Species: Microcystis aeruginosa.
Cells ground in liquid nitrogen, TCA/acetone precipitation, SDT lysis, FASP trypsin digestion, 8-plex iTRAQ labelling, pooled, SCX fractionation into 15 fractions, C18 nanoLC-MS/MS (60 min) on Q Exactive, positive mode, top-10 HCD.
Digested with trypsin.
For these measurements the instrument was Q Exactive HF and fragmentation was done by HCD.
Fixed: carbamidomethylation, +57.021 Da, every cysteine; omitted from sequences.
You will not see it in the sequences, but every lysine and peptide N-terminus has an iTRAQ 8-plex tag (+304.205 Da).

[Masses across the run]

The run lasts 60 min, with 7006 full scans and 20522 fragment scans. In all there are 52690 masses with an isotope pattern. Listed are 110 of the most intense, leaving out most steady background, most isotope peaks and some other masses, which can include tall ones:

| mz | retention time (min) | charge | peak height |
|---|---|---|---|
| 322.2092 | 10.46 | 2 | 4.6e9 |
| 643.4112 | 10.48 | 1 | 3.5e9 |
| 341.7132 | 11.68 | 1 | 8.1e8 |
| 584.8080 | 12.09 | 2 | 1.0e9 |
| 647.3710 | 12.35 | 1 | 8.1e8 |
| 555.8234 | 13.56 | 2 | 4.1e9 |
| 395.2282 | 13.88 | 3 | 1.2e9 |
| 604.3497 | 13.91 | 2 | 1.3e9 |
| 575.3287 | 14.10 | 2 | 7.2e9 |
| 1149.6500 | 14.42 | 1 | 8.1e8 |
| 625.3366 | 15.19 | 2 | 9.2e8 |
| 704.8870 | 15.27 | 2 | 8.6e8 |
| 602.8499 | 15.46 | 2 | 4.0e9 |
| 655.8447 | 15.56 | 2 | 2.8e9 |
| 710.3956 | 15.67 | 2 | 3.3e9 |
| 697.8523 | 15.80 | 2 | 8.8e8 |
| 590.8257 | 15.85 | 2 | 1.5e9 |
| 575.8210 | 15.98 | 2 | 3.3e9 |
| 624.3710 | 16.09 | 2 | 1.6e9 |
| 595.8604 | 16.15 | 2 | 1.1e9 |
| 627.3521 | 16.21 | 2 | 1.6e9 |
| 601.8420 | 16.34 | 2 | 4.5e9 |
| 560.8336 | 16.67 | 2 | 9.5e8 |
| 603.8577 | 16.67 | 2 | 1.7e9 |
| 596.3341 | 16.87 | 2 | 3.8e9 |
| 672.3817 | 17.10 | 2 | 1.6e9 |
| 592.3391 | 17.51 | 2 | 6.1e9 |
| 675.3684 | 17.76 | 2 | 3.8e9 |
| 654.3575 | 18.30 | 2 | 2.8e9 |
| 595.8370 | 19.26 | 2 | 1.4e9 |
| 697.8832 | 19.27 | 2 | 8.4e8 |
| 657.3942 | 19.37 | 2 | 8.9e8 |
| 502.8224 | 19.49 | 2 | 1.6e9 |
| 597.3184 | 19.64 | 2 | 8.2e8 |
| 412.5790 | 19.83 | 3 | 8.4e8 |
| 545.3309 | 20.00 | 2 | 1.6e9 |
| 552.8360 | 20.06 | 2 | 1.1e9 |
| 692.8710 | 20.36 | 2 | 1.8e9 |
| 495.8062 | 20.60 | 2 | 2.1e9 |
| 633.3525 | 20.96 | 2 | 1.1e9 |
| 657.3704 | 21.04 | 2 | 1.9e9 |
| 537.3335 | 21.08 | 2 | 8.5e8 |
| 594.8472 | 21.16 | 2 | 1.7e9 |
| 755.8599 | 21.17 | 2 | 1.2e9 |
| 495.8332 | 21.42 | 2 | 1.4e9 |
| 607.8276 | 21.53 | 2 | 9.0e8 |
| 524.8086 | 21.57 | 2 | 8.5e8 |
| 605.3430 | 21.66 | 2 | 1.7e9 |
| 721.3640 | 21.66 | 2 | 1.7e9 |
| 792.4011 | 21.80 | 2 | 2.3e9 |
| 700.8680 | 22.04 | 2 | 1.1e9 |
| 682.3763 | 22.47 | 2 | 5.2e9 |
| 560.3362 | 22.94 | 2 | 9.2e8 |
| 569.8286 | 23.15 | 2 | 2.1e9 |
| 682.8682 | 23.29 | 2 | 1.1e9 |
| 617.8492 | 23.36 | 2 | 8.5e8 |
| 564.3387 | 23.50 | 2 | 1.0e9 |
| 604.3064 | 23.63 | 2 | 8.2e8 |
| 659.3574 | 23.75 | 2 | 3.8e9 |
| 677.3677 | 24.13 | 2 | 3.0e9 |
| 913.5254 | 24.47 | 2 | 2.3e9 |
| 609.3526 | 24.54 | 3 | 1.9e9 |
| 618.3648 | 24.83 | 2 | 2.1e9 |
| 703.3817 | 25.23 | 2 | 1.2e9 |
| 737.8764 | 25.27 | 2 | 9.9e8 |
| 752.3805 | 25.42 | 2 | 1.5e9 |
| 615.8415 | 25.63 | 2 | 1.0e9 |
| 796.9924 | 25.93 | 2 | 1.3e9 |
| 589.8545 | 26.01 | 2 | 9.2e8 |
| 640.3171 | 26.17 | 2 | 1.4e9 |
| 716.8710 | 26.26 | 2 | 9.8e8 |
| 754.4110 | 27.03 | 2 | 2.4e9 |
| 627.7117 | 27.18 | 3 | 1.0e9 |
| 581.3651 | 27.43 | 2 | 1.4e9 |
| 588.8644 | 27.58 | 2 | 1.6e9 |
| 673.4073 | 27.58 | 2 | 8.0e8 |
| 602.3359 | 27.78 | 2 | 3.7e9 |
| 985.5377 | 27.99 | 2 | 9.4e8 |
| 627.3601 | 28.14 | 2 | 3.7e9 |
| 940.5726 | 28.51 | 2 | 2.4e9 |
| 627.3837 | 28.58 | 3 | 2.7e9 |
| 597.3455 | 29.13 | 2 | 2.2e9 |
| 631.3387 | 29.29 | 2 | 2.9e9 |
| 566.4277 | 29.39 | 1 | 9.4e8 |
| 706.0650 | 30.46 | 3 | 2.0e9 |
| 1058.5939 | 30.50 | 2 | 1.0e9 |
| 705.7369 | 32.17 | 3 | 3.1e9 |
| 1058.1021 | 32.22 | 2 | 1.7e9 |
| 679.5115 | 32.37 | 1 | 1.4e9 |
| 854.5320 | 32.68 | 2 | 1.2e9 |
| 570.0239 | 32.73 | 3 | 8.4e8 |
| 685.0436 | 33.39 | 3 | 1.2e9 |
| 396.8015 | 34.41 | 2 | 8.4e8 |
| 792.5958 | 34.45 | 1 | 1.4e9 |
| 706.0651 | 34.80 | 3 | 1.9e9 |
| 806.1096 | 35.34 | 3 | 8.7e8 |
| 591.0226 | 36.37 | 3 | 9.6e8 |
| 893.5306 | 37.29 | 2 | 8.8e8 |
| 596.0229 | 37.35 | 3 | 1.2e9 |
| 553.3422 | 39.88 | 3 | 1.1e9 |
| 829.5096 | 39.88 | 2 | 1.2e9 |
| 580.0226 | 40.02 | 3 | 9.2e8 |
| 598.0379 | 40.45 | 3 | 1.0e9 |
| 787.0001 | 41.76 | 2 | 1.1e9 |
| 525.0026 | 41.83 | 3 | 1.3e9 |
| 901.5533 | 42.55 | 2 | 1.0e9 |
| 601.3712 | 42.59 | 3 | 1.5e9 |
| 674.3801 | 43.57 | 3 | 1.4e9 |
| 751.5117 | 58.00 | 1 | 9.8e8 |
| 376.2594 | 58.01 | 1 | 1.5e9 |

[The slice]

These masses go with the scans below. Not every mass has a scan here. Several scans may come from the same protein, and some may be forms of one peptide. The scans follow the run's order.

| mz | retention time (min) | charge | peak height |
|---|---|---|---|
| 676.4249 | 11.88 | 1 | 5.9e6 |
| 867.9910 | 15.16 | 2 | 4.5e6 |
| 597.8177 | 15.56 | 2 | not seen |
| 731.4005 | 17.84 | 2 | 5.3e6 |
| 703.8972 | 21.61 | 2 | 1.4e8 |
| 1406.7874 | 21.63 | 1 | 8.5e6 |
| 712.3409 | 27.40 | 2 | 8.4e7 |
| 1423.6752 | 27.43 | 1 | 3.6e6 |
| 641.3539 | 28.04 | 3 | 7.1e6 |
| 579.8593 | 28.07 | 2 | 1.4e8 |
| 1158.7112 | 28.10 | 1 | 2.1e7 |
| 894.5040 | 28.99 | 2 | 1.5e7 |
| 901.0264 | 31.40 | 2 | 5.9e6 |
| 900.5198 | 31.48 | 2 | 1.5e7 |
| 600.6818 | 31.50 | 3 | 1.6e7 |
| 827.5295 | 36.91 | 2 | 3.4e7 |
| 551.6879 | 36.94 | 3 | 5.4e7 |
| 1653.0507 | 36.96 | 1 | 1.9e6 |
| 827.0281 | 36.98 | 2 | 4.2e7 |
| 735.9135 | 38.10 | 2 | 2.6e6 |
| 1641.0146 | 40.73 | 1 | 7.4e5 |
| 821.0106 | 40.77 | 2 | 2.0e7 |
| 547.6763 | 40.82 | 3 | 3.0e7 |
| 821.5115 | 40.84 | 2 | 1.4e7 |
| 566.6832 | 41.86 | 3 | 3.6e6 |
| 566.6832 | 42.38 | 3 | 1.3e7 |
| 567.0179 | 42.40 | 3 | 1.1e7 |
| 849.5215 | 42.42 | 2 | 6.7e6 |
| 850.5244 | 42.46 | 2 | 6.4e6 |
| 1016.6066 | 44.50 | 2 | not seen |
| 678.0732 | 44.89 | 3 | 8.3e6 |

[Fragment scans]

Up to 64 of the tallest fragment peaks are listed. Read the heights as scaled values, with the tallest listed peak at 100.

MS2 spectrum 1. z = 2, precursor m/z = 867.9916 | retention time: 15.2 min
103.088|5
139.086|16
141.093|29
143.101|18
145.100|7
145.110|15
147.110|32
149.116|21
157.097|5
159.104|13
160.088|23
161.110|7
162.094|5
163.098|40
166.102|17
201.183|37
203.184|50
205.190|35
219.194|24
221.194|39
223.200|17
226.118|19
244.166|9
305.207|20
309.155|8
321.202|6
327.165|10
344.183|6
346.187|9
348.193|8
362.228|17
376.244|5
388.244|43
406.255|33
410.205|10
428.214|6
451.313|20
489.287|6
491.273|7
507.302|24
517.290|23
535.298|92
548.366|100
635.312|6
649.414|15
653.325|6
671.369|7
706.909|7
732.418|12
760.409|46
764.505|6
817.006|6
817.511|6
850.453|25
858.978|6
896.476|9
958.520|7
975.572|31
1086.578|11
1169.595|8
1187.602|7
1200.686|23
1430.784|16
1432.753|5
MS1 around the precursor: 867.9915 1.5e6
Hits:
  TEPQPTQTPK (near certain)
Source protein: CAB/ELIP/HLIP-related protein (MAE_22040, B0JG21)
Peak assignments:
548.37	y2
535.30	b2
760.41	b4
406.26	b1
975.57	y6
507.30	a2
1200.69	y8
517.29	b2-H2O
451.31	y1
649.41	y3
732.42	a4
1086.58	b7
327.17	int. QPT
309.16	int. QPT-H2O
1169.60	b8-H2O
1187.60	b8
958.52	b6
428.21	int. PTQT
653.33	int. PQPTQT
858.98	precursor-H2O 2+

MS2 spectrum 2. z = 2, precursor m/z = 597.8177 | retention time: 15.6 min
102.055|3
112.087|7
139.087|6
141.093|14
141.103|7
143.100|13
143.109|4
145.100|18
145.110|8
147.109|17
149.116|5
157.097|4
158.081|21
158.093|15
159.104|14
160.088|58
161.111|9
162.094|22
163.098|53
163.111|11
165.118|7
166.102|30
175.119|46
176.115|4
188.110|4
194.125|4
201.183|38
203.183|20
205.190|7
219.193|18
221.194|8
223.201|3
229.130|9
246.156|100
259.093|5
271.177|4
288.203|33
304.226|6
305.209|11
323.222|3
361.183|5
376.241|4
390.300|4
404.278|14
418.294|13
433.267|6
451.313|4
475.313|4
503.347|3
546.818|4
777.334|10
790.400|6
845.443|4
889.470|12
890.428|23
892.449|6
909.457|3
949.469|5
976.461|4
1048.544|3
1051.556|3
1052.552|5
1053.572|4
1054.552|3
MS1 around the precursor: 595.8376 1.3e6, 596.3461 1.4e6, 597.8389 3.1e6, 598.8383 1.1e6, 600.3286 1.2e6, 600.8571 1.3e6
Hits:
  LGTEEDAR (near certain)
Source protein: Protease (MAE_19290, B0JXC4)
Peak assignments:
246.16	y2
175.12	y1
158.09	y1-NH3
418.29	b1
305.21	whole tag
777.33	y7
229.13	y2-NH3
112.09	imm. R-NH3
949.47	b6
361.18	y3
390.30	a1
475.31	b2
102.06	imm. E

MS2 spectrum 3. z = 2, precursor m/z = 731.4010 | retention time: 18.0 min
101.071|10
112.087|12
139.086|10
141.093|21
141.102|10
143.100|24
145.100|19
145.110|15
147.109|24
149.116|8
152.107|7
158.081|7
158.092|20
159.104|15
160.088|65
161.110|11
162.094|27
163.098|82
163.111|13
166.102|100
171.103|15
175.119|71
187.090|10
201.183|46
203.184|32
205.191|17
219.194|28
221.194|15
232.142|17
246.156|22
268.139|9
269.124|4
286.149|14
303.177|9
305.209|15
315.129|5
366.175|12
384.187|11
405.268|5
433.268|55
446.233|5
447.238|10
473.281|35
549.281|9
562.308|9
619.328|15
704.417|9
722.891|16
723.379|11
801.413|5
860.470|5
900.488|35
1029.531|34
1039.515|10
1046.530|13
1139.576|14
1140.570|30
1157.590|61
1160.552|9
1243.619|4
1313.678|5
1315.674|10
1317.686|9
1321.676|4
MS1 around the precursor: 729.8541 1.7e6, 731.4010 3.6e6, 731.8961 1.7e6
Hits:
  QEGIQEGIQR (near certain)
Source protein: Flagellar assembly protein H (MAE_62190, B0JL42)
Peak assignments:
175.12	y1
433.27	b1
473.28	y4
900.49	y8
1029.53	y9
158.09	y1-NH3
722.89	precursor-NH3 2+
305.21	whole tag
619.33	b3
286.15	y2-NH3
1046.53	b7
112.09	imm. R-NH3
101.07	imm. Q
562.31	b2
303.18	y2
405.27	a1
315.13	int. QEG
860.47	b5

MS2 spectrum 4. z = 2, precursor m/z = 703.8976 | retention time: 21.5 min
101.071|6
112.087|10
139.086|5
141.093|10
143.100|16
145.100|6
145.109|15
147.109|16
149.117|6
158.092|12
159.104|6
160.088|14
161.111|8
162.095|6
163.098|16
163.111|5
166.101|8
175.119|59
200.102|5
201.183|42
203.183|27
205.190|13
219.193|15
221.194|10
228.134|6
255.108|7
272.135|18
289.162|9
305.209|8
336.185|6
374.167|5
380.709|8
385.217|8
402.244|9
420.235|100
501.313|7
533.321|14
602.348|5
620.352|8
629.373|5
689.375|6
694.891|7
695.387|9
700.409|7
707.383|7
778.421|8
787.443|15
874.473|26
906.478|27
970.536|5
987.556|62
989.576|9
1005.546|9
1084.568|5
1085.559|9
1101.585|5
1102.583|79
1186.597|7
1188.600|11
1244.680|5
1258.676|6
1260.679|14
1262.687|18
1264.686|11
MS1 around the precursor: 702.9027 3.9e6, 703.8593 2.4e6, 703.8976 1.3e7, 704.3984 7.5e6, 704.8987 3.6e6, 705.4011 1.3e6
Hits:
  DLSSAQVLNR (near certain)
Source protein: Glucose-6-phosphate 1-dehydrogenase (zwf, B0JT83)
Peak assignments:
420.24	b1
987.56	y9
175.12	y1
906.48	b6
874.47	y8
272.14	y2-NH3
787.44	y7
533.32	b2
158.09	y1-NH3
112.09	imm. R-NH3
1005.55	b7
695.39	precursor-NH3 2+
289.16	y2
402.24	y3
305.21	whole tag
385.22	y3-NH3
778.42	b5
620.35	b3
694.89	precursor-H2O 2+
707.38	b4
501.31	y4
700.41	y6
689.38	b4-H2O
228.13	int. QV
101.07	imm. Q
200.10	int. AQ
374.17	int. SSAQ
970.54	y9-NH3
629.37	y5
602.35	b3-H2O

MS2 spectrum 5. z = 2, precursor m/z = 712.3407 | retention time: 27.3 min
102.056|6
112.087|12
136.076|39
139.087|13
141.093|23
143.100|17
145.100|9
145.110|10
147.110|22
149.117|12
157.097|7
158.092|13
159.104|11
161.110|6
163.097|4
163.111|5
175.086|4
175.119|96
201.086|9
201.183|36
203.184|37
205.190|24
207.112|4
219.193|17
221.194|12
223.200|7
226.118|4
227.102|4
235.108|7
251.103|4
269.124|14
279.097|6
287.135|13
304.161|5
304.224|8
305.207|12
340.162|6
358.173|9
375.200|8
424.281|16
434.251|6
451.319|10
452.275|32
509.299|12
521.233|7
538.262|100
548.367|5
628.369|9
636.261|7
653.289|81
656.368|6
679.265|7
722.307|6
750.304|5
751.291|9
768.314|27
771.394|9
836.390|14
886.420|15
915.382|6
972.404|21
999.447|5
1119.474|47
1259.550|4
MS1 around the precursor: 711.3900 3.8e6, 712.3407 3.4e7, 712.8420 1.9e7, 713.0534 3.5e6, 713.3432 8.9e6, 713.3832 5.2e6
Hits:
  FGFN[Deamidated]DYAER (near certain)
Source protein: CAB/ELIP/HLIP-related protein (MAE_22040, B0JG21)
Peak assignments:
538.26	y4
175.12	y1
653.29	y5
136.08	imm. Y
452.28	b1
768.31	y6
972.40	y8
424.28	a1
886.42	b5
158.09	y1-NH3
287.14	y2-NH3
509.30	b2
112.09	imm. R-NH3
358.17	y3-NH3
628.37	a3
771.39	b4
201.09	int. AE
751.29	y6-NH3
375.20	y3
235.11	int. YA
636.26	y5-NH3
521.23	y4-NH3
656.37	b3
102.06	imm. E
915.38	y7
279.10	int. DY
304.16	y2
750.30	y6-H2O
251.10	int. DY-CO
207.11	int. YA-CO

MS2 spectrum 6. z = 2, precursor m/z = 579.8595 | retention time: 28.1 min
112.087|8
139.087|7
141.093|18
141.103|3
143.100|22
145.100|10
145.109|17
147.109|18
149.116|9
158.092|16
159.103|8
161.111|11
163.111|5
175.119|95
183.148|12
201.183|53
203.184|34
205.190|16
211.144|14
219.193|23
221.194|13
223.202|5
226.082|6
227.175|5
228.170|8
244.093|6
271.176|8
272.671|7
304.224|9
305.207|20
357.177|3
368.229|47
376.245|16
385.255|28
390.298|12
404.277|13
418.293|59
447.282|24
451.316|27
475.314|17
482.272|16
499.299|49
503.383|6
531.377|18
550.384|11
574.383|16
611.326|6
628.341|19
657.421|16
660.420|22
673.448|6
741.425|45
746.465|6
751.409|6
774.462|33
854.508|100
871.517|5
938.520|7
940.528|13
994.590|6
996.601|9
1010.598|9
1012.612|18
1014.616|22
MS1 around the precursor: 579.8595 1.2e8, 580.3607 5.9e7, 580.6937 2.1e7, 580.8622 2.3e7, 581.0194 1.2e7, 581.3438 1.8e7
Hits:
  LLENPLR (near certain)
Source protein: Glucose-6-phosphate 1-dehydrogenase (zwf, B0JT83)
Peak assignments:
175.12	y1
418.29	b1
499.30	y4
368.23	y3-NH3
741.43	y6
774.46	b4
385.26	y3
660.42	b3
628.34	y5
531.38	b2
482.27	y4-NH3
158.09	y1-NH3
211.14	int. PL
390.30	a1
183.15	int. PL-CO
112.09	imm. R-NH3
271.18	y2-NH3
226.08	int. EN-H2O
503.38	a2
746.47	a4
244.09	int. EN
871.52	b5
357.18	int. LEN

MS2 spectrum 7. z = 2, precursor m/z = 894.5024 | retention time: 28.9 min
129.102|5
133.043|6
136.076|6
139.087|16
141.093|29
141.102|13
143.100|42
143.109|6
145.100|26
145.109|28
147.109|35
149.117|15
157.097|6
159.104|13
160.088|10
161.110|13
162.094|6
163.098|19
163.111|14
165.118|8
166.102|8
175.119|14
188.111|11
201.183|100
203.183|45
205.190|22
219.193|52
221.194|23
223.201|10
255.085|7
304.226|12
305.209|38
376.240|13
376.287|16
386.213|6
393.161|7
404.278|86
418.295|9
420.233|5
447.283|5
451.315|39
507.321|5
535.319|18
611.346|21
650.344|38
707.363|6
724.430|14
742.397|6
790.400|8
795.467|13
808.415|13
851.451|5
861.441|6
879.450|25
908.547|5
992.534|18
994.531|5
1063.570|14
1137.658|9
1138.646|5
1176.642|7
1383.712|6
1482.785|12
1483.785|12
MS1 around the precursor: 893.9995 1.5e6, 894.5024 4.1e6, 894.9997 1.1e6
Hits:
  VMDGTAIALCK via the M+1 peak (near certain)
Source protein: Uridylate kinase (pyrH, B0JKT8)
Peak assignments:
404.28	b1
451.32	y1
305.21	whole tag
650.34	b3
879.45	b6
611.35	y2
992.53	b7
535.32	b2
376.29	a1
724.43	y3
1063.57	b8
795.47	y4
808.42	b5
1137.66	y8
790.40	b5-H2O
861.44	b6-H2O
133.04	imm. C(cam)
707.36	b4
1383.71	y10
851.45	a6
507.32	a2
908.55	y5

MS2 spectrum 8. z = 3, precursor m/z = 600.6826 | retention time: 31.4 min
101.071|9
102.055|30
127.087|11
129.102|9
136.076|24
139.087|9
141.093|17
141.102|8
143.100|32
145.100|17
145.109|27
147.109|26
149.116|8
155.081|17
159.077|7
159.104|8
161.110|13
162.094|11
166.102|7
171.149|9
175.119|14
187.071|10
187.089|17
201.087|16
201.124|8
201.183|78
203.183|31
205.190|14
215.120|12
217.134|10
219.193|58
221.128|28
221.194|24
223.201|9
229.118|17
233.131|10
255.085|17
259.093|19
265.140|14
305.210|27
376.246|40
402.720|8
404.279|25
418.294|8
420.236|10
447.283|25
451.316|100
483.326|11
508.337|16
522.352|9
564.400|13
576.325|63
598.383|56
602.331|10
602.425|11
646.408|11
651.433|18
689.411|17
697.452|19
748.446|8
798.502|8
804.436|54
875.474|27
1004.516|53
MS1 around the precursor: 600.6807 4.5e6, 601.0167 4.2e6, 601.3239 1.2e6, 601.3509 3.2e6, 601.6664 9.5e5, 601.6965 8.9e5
Hits:
  AAEIDAEVVFK (near certain)
Source protein: Uridylate kinase (pyrH, B0JKT8)
Peak assignments:
451.32	y1
576.33	b3
598.38	y2
804.44	b5
1004.52	b7
376.25	b1
102.06	imm. E
875.47	b6
305.21	whole tag
447.28	b2
697.45	y3
689.41	b4

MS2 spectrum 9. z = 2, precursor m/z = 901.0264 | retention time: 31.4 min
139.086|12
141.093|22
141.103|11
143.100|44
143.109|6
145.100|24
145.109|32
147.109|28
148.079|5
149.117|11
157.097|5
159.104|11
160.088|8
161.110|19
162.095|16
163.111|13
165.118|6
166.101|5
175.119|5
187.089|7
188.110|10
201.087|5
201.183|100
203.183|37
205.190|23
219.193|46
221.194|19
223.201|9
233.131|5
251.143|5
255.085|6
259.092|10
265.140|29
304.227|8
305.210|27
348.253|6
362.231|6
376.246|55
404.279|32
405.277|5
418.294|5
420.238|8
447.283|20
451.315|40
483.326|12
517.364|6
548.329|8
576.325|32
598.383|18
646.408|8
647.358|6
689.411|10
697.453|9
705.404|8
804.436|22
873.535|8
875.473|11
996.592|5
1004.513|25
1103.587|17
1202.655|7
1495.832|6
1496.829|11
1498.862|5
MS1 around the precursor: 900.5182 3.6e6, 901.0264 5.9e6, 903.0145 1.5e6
Hits:
  AAEIDAEVVFK via the M+1 peak (near certain)
Source protein: Uridylate kinase (pyrH, B0JKT8)
Peak assignments:
376.25	b1
451.32	y1
576.33	b3
305.21	whole tag
1004.51	b7
804.44	b5
447.28	b2
598.38	y2
1103.59	b8
875.47	b6
689.41	b4
697.45	y3
548.33	a3
1202.66	b9
348.25	a1
996.59	y6

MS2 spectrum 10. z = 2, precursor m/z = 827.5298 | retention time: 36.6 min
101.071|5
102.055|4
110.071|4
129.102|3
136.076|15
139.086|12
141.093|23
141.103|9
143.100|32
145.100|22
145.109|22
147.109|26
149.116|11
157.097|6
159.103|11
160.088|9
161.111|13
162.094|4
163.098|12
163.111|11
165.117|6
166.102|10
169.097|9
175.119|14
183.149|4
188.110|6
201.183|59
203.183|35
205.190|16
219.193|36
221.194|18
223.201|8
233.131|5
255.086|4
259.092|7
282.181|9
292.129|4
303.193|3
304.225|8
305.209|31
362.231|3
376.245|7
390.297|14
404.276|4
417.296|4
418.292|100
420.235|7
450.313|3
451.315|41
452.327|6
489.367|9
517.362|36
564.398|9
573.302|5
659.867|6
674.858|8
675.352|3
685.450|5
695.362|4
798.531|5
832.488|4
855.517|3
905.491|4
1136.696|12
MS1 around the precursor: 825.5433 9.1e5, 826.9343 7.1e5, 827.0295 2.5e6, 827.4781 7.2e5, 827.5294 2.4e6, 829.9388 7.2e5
Hits:
  LVPALYQLK via the M+1 peak (near certain)
Source protein: Glucose-6-phosphate 1-dehydrogenase (zwf, B0JT83)
Peak assignments:
418.29	b1
451.32	y1
517.36	b2
305.21	whole tag
136.08	imm. Y
390.30	a1
1136.70	y7
564.40	y2
489.37	a2
282.18	int. PAL
573.30	int. PALYQ
101.07	imm. Q
685.45	b4
798.53	b5
855.52	y4

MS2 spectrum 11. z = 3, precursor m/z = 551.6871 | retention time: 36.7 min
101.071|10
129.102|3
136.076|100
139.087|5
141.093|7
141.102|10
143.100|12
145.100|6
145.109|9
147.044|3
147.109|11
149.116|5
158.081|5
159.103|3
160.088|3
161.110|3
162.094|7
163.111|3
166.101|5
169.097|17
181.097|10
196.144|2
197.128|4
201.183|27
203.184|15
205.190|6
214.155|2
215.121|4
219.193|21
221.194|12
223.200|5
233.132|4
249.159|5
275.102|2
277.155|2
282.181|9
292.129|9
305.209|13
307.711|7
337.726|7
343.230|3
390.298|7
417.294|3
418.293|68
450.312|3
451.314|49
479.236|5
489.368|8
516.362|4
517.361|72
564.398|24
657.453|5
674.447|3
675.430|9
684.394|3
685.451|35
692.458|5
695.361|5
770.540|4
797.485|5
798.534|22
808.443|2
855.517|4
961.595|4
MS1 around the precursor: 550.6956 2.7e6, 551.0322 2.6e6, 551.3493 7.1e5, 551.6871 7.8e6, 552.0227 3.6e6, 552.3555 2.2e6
Hits:
  LVPALYQLK (near certain)
Source protein: Glucose-6-phosphate 1-dehydrogenase (zwf, B0JT83)
Peak assignments:
136.08	imm. Y
517.36	b2
418.29	b1
451.31	y1
685.45	b4
564.40	y2
798.53	b5
169.10	int. PA
305.21	whole tag
101.07	imm. Q
141.10	int. PA-CO
675.43	y3-NH3
292.13	int. YQ
282.18	int. PAL
489.37	a2
390.30	a1
249.16	int. LY-CO
692.46	y3
657.45	a4
961.60	b6
770.54	a5
197.13	int. VP
855.52	y4
674.45	y3-H2O
277.16	int. LY

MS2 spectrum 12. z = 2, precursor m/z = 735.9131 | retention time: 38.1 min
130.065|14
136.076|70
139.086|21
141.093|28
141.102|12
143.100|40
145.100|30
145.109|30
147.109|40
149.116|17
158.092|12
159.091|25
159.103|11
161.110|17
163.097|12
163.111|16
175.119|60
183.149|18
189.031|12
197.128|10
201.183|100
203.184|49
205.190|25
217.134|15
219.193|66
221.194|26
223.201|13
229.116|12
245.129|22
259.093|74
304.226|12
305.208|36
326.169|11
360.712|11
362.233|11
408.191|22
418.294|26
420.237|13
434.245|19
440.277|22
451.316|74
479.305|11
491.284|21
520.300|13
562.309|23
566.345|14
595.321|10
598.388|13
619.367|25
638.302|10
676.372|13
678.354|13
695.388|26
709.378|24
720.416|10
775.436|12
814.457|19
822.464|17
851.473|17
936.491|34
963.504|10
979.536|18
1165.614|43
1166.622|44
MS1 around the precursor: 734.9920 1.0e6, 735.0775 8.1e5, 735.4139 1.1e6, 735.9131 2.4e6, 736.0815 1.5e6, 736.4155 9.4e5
Hits:
  WQGVPFYLR via the M+1 peak (likely)
Source protein: Glucose-6-phosphate 1-dehydrogenase (zwf, B0JT83), if the peptide is right
Peak assignments:
136.08	imm. Y
175.12	y1
695.39	y5
159.09	imm. W
408.19	int. PFY
979.54	y8
851.47	y7
676.37	b3
678.35	y5-NH3
158.09	y1-NH3
775.44	b4

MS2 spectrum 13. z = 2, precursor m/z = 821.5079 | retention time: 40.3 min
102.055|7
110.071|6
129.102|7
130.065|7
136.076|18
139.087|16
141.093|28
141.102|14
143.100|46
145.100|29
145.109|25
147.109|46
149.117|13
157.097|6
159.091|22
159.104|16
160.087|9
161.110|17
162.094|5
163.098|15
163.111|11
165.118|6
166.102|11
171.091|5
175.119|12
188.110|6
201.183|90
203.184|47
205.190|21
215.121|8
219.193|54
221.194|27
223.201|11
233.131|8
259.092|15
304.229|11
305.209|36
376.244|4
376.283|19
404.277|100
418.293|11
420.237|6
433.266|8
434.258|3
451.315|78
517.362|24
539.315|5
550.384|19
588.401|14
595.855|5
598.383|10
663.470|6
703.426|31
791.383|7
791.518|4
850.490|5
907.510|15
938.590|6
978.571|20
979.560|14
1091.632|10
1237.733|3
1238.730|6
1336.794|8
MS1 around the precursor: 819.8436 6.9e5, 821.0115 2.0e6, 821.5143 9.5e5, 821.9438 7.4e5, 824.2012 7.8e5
Hits:
  VLADFGAIVK via the M+1 peak (near certain)
Source protein: Glycine--tRNA ligase beta subunit (glyS, B0JVW9)
Peak assignments:
404.28	b1
451.32	y1
305.21	whole tag
703.43	b4
517.36	b2
376.28	a1
550.38	y2
907.51	b6
588.40	b3
1091.63	b8
938.59	y6
1238.73	y9 iso1
663.47	y3
850.49	b5
791.52	y5
1237.73	y9

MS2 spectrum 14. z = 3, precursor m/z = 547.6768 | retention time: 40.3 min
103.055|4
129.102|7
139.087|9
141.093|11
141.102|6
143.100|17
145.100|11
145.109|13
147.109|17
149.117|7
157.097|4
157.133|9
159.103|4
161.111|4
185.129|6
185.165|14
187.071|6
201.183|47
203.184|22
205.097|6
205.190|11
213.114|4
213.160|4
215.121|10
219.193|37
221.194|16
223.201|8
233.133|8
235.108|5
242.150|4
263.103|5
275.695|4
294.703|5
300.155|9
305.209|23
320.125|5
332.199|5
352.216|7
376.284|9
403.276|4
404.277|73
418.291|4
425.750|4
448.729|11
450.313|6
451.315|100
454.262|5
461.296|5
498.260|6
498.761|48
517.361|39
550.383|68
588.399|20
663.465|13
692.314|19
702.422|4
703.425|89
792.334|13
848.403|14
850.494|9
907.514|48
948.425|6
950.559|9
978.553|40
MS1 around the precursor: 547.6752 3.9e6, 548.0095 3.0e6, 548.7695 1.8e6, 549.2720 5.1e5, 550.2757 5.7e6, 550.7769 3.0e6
Hits:
  VLADFGAIVK (near certain)
Source protein: Glycine--tRNA ligase beta subunit (glyS, B0JVW9)
Peak assignments:
451.32	y1
703.43	b4
404.28	b1
550.38	y2
907.51	b6
978.55	b7
517.36	b2
305.21	whole tag
588.40	b3
185.17	int. IV-CO
663.47	y3
376.28	a1
850.49	b5
157.13	int. LA-CO
950.56	a7
300.16	int. LAD
205.10	int. FG
187.07	int. AD
185.13	int. LA
263.10	int. DF
235.11	int. DF-CO
320.13	int. DFG
275.70	y2 2+
242.15	int. GAI
213.16	int. IV

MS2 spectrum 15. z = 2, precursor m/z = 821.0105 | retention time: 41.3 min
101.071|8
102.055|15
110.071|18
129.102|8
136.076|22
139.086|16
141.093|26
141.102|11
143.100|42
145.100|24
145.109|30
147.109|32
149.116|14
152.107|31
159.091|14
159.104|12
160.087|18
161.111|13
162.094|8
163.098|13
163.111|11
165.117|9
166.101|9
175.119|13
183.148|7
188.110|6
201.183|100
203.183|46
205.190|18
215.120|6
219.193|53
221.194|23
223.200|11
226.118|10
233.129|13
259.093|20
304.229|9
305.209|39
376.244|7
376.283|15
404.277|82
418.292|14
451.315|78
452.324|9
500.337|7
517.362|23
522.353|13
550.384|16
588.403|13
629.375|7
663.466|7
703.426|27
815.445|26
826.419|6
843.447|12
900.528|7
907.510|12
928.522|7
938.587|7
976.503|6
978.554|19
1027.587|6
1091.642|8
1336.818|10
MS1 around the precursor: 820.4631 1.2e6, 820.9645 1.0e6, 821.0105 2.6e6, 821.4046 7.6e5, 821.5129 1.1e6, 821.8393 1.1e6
The same neutral mass as scan 14, at another charge. Recurring here: that scan's b2, b3, b4, b6, b7, y1, y2 and y3.
Hits:
  VLADFGAIVK (near certain)
Source protein: Glycine--tRNA ligase beta subunit (glyS, B0JVW9)
Peak assignments:
404.28	b1
451.32	y1
305.21	whole tag
703.43	b4
517.36	b2
978.55	b7
550.38	y2
376.28	a1
588.40	b3
907.51	b6
1091.64	b8
938.59	y6
663.47	y3

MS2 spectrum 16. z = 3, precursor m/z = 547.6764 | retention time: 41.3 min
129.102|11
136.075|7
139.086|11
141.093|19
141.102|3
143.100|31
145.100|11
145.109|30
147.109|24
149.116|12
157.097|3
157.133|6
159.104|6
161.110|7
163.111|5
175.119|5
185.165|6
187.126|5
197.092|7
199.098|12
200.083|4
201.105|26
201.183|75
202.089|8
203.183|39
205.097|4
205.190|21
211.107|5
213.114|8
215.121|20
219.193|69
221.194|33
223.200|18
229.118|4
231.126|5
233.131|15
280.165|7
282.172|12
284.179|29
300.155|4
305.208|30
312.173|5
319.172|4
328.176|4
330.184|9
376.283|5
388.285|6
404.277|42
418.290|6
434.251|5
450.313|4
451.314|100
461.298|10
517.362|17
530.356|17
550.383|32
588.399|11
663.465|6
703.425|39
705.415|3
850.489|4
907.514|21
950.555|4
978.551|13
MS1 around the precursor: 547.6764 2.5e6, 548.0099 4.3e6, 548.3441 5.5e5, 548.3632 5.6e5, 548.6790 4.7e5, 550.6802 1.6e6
Same neutral mass as scan 15, in a different charge state and at about the same time. Recurring here: that scan's b2, b3, b4, b6, b7, y1, y2 and y3.
Hits:
  VLADFGAIVK (near certain)
Source protein: Glycine--tRNA ligase beta subunit (glyS, B0JVW9)
Peak assignments:
451.31	y1
404.28	b1
703.43	b4
550.38	y2
305.21	whole tag
907.51	b6
517.36	b2
978.55	b7
588.40	b3
663.47	y3
376.28	a1
300.16	int. LAD
850.49	b5
950.56	a7

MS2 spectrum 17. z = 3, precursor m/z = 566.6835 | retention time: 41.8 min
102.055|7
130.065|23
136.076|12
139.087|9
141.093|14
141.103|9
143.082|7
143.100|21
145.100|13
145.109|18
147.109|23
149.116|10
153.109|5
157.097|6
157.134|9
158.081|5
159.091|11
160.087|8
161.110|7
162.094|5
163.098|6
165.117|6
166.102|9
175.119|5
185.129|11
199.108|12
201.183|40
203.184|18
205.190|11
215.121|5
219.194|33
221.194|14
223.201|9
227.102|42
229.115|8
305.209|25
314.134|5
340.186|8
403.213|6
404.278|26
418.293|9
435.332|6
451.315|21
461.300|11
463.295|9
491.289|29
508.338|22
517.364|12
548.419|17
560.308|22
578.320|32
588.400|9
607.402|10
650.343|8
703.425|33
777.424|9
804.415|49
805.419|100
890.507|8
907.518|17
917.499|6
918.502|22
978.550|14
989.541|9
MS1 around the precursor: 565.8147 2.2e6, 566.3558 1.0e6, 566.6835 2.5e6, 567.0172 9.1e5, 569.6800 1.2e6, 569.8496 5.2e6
Relative to scan 14, this peptide measures about 57.02 Da heavier. Shared peaks include scan 14's b1, b2, b3, b4, b6 and b7. Moved by the same mass: that scan's y1 to 508.34 (y2 here), y2 to 607.40 (y3 here).
Hits:
  VLADFGAIVKG (very likely)
Source protein: Glycine--tRNA ligase beta subunit (glyS, B0JVW9)
Peak assignments:
703.43	b4
404.28	b1
305.21	whole tag
508.34	y2
907.52	b6
978.55	b7
517.36	b2
607.40	y3
588.40	b3

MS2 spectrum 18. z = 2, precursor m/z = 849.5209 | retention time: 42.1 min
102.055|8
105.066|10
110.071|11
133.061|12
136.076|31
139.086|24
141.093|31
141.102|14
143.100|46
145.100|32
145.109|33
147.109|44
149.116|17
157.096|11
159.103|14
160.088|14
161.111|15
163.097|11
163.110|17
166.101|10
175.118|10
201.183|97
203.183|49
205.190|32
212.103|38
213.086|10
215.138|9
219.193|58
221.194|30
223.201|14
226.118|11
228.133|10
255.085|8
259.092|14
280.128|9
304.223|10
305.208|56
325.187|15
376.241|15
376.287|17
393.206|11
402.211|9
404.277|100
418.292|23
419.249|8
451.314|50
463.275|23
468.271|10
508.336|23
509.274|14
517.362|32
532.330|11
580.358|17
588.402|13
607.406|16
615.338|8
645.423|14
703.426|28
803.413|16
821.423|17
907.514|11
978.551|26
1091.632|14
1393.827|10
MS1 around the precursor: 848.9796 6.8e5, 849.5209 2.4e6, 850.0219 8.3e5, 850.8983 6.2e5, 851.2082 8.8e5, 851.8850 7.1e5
The same neutral mass as scan 17, at another charge and at about the same time. Recurring here: scan 17's b1, b2, b3, b4, b6, b7, y2 and y3.
Hits:
  VLADFGAIVKG (near certain)
Source protein: Glycine--tRNA ligase beta subunit (glyS, B0JVW9)
Peak assignments:
404.28	b1
305.21	whole tag
517.36	b2
703.43	b4
978.55	b7
508.34	y2
376.29	a1
607.41	y3
1091.63	b8
588.40	b3
907.51	b6

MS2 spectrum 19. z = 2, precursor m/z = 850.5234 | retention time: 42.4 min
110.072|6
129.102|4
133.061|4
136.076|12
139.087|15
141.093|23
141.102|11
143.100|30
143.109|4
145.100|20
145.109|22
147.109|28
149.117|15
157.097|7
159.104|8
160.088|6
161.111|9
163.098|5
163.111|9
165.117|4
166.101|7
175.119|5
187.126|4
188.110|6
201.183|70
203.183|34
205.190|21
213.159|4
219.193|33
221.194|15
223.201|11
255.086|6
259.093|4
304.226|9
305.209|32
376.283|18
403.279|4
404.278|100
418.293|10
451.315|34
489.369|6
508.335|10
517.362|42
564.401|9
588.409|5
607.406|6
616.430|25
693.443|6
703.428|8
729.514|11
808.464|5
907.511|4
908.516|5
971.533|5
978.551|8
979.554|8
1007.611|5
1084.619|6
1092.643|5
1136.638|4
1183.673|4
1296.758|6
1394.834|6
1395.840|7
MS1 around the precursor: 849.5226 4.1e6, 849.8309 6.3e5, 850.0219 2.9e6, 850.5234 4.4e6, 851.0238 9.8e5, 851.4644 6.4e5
Hits:
  VLADFGAIVKG via the M+2 peak (near certain)
Source protein: Glycine--tRNA ligase beta subunit (glyS, B0JVW9)
Peak assignments:
404.28	b1
517.36	b2
305.21	whole tag
376.28	a1
508.34	y2
979.55	b7 iso1
703.43	b4
978.55	b7
489.37	a2
607.41	y3
588.41	b3
1092.64	y8-H2O
908.52	b6 iso1
907.51	b6

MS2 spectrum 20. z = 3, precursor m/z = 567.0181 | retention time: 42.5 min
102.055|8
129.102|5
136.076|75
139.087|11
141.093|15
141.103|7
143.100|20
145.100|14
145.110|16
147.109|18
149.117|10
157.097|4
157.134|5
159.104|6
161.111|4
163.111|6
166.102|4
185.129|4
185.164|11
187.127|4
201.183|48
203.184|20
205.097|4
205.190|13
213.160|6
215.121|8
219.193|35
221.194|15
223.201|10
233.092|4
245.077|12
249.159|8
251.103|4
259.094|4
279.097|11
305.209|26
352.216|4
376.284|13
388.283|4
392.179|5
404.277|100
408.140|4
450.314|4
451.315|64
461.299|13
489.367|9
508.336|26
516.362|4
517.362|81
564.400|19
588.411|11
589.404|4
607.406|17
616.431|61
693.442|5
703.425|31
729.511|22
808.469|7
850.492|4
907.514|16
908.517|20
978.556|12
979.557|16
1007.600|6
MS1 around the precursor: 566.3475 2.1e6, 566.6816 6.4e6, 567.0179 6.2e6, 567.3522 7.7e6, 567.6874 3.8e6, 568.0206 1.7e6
Hits:
  VLADFGAIVKG via the M+1 peak (near certain)
Source protein: Glycine--tRNA ligase beta subunit (glyS, B0JVW9)
Peak assignments:
404.28	b1
517.36	b2
703.43	b4
305.21	whole tag
508.34	y2
908.52	b6 iso1
607.41	y3
979.56	b7 iso1
907.51	b6
376.28	a1
978.56	b7
489.37	a2
850.49	b5

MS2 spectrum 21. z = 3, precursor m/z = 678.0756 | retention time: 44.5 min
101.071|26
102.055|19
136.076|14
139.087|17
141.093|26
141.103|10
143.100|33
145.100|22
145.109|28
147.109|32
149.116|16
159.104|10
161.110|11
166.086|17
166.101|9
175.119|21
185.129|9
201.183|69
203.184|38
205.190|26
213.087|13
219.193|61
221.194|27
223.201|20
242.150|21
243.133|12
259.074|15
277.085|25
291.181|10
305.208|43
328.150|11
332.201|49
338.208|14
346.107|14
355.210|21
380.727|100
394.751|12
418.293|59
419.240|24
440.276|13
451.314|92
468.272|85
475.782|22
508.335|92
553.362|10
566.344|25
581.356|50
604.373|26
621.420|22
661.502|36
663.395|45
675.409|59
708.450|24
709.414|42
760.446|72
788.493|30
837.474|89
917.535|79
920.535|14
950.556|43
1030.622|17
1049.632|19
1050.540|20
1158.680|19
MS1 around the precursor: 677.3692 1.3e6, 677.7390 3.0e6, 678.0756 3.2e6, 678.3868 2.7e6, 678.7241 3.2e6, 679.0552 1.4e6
Hits:
  LWALELAGLPPDK via the M+1 peak (near certain)
Source protein: Protease (MAE_19290, B0JXC4)
Peak assignments:
380.73	y4 2+
451.31	y1
917.54	b5
760.45	y4
675.41	b3
418.29	b1
332.20	y3 2+
663.40	y3
788.49	b4
604.37	b2
566.34	y2
242.15	int. LAG
102.06	imm. E
1158.68	b8
1030.62	b6

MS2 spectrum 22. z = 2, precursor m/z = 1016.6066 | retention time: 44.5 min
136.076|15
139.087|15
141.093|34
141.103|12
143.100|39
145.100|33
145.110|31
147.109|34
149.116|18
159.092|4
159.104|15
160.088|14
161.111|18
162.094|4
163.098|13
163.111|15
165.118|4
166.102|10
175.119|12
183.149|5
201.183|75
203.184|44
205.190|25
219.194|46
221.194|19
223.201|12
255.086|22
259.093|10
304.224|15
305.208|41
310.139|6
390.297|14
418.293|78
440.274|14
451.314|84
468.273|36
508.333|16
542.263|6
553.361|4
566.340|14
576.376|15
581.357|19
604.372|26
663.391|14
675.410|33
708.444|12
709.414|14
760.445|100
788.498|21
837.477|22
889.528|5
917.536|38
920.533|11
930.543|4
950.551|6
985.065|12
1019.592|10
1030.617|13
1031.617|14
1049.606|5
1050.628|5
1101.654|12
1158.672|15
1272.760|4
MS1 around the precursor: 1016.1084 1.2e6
Hits:
  LWALELAGLPPDK via the M+1 peak (near certain)
Source protein: Protease (MAE_19290, B0JXC4)
Peak assignments:
760.45	y4
451.31	y1
418.29	b1
305.21	whole tag
917.54	b5
675.41	b3
604.37	b2
788.50	b4
1158.67	b8
576.38	a2
566.34	y2
663.39	y3
390.30	a1
1031.62	b6 iso1
1030.62	b6
1101.65	b7
310.14	int. PPD
159.09	imm. W
930.54	y6

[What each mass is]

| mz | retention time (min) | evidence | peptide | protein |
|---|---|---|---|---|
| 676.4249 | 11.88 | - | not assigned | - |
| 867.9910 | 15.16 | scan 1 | TEPQPTQTPK | CAB/ELIP/HLIP-related protein (B0JG21) |
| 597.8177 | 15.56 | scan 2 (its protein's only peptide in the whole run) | LGTEEDAR | Protease (B0JXC4) (rests on one peptide) |
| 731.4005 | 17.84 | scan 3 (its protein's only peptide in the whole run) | QEGIQEGIQR | Flagellar assembly protein H (B0JL42) (rests on one peptide) |
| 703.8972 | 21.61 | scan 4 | DLSSAQVLNR | zwf |
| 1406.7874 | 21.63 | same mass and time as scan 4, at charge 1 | DLSSAQVLNR | zwf |
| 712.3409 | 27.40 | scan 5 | FGFN[Deamidated]DYAER | CAB/ELIP/HLIP-related protein (B0JG21) |
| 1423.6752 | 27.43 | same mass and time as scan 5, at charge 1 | FGFN[Deamidated]DYAER | CAB/ELIP/HLIP-related protein (B0JG21) |
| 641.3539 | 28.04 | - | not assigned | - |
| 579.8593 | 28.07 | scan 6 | LLENPLR | zwf |
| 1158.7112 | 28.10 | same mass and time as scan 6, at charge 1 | LLENPLR | zwf |
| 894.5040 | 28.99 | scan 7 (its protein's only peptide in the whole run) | VMDGTAIALCK via the M+1 peak | pyrH (rests on one peptide) |
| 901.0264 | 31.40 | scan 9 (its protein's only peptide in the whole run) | AAEIDAEVVFK via the M+1 peak | pyrH (rests on one peptide) |
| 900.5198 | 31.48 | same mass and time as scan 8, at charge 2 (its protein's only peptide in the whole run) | AAEIDAEVVFK | pyrH (rests on one peptide) |
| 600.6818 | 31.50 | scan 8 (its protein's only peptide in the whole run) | AAEIDAEVVFK | pyrH (rests on one peptide) |
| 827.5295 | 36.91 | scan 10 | LVPALYQLK via the M+1 peak | zwf |
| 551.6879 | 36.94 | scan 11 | LVPALYQLK | zwf |
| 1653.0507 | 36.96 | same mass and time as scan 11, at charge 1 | LVPALYQLK | zwf |
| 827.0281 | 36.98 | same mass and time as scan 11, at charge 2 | LVPALYQLK | zwf |
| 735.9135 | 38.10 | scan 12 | WQGVPFYLR via the M+1 peak (uncertain) | zwf, if the peptide is right |
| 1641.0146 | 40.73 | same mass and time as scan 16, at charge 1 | VLADFGAIVK | glyS |
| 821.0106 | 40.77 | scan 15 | VLADFGAIVK | glyS |
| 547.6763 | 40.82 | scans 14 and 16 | VLADFGAIVK | glyS |
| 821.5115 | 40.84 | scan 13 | VLADFGAIVK via the M+1 peak | glyS |
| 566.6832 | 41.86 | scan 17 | VLADFGAIVKG | glyS |
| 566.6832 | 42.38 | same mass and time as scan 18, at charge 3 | VLADFGAIVKG | glyS |
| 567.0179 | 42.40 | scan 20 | VLADFGAIVKG via the M+1 peak | glyS |
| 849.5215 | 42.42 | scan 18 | VLADFGAIVKG | glyS |
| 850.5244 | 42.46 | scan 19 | VLADFGAIVKG via the M+2 peak | glyS |
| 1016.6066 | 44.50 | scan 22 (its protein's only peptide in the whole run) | LWALELAGLPPDK via the M+1 peak | Protease (B0JXC4) (rests on one peptide) |
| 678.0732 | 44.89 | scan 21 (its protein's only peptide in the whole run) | LWALELAGLPPDK via the M+1 peak | Protease (B0JXC4) (rests on one peptide) |

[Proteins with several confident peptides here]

- Scans 1 and 5: 2 peptides of CAB/ELIP/HLIP-related protein (MAE_22040, B0JG21). These scans cover residues 2-11 and 17-25 of its 56 residues.
- Scans 2, 21 and 22: 2 peptides of Protease (MAE_19290, B0JXC4). These scans cover residues 203-223 of its 273 residues.
- Scans 4, 6, 10 and 11: 3 peptides of Glucose-6-phosphate 1-dehydrogenase (zwf, B0JT83). These scans cover residues 4-10, 38-46 and 172-181 of its 509 residues. Scan 12 may belong here too.
- Scans 7, 8 and 9: 2 peptides of Uridylate kinase (pyrH, B0JKT8). These scans cover residues 147-157 and 193-203 of its 240 residues.
- Scans 13, 14, 15, 16, 17, 18, 19 and 20: 2 peptides of Glycine--tRNA ligase beta subunit (glyS, B0JVW9). These scans cover residues 700-710 of its 710 residues.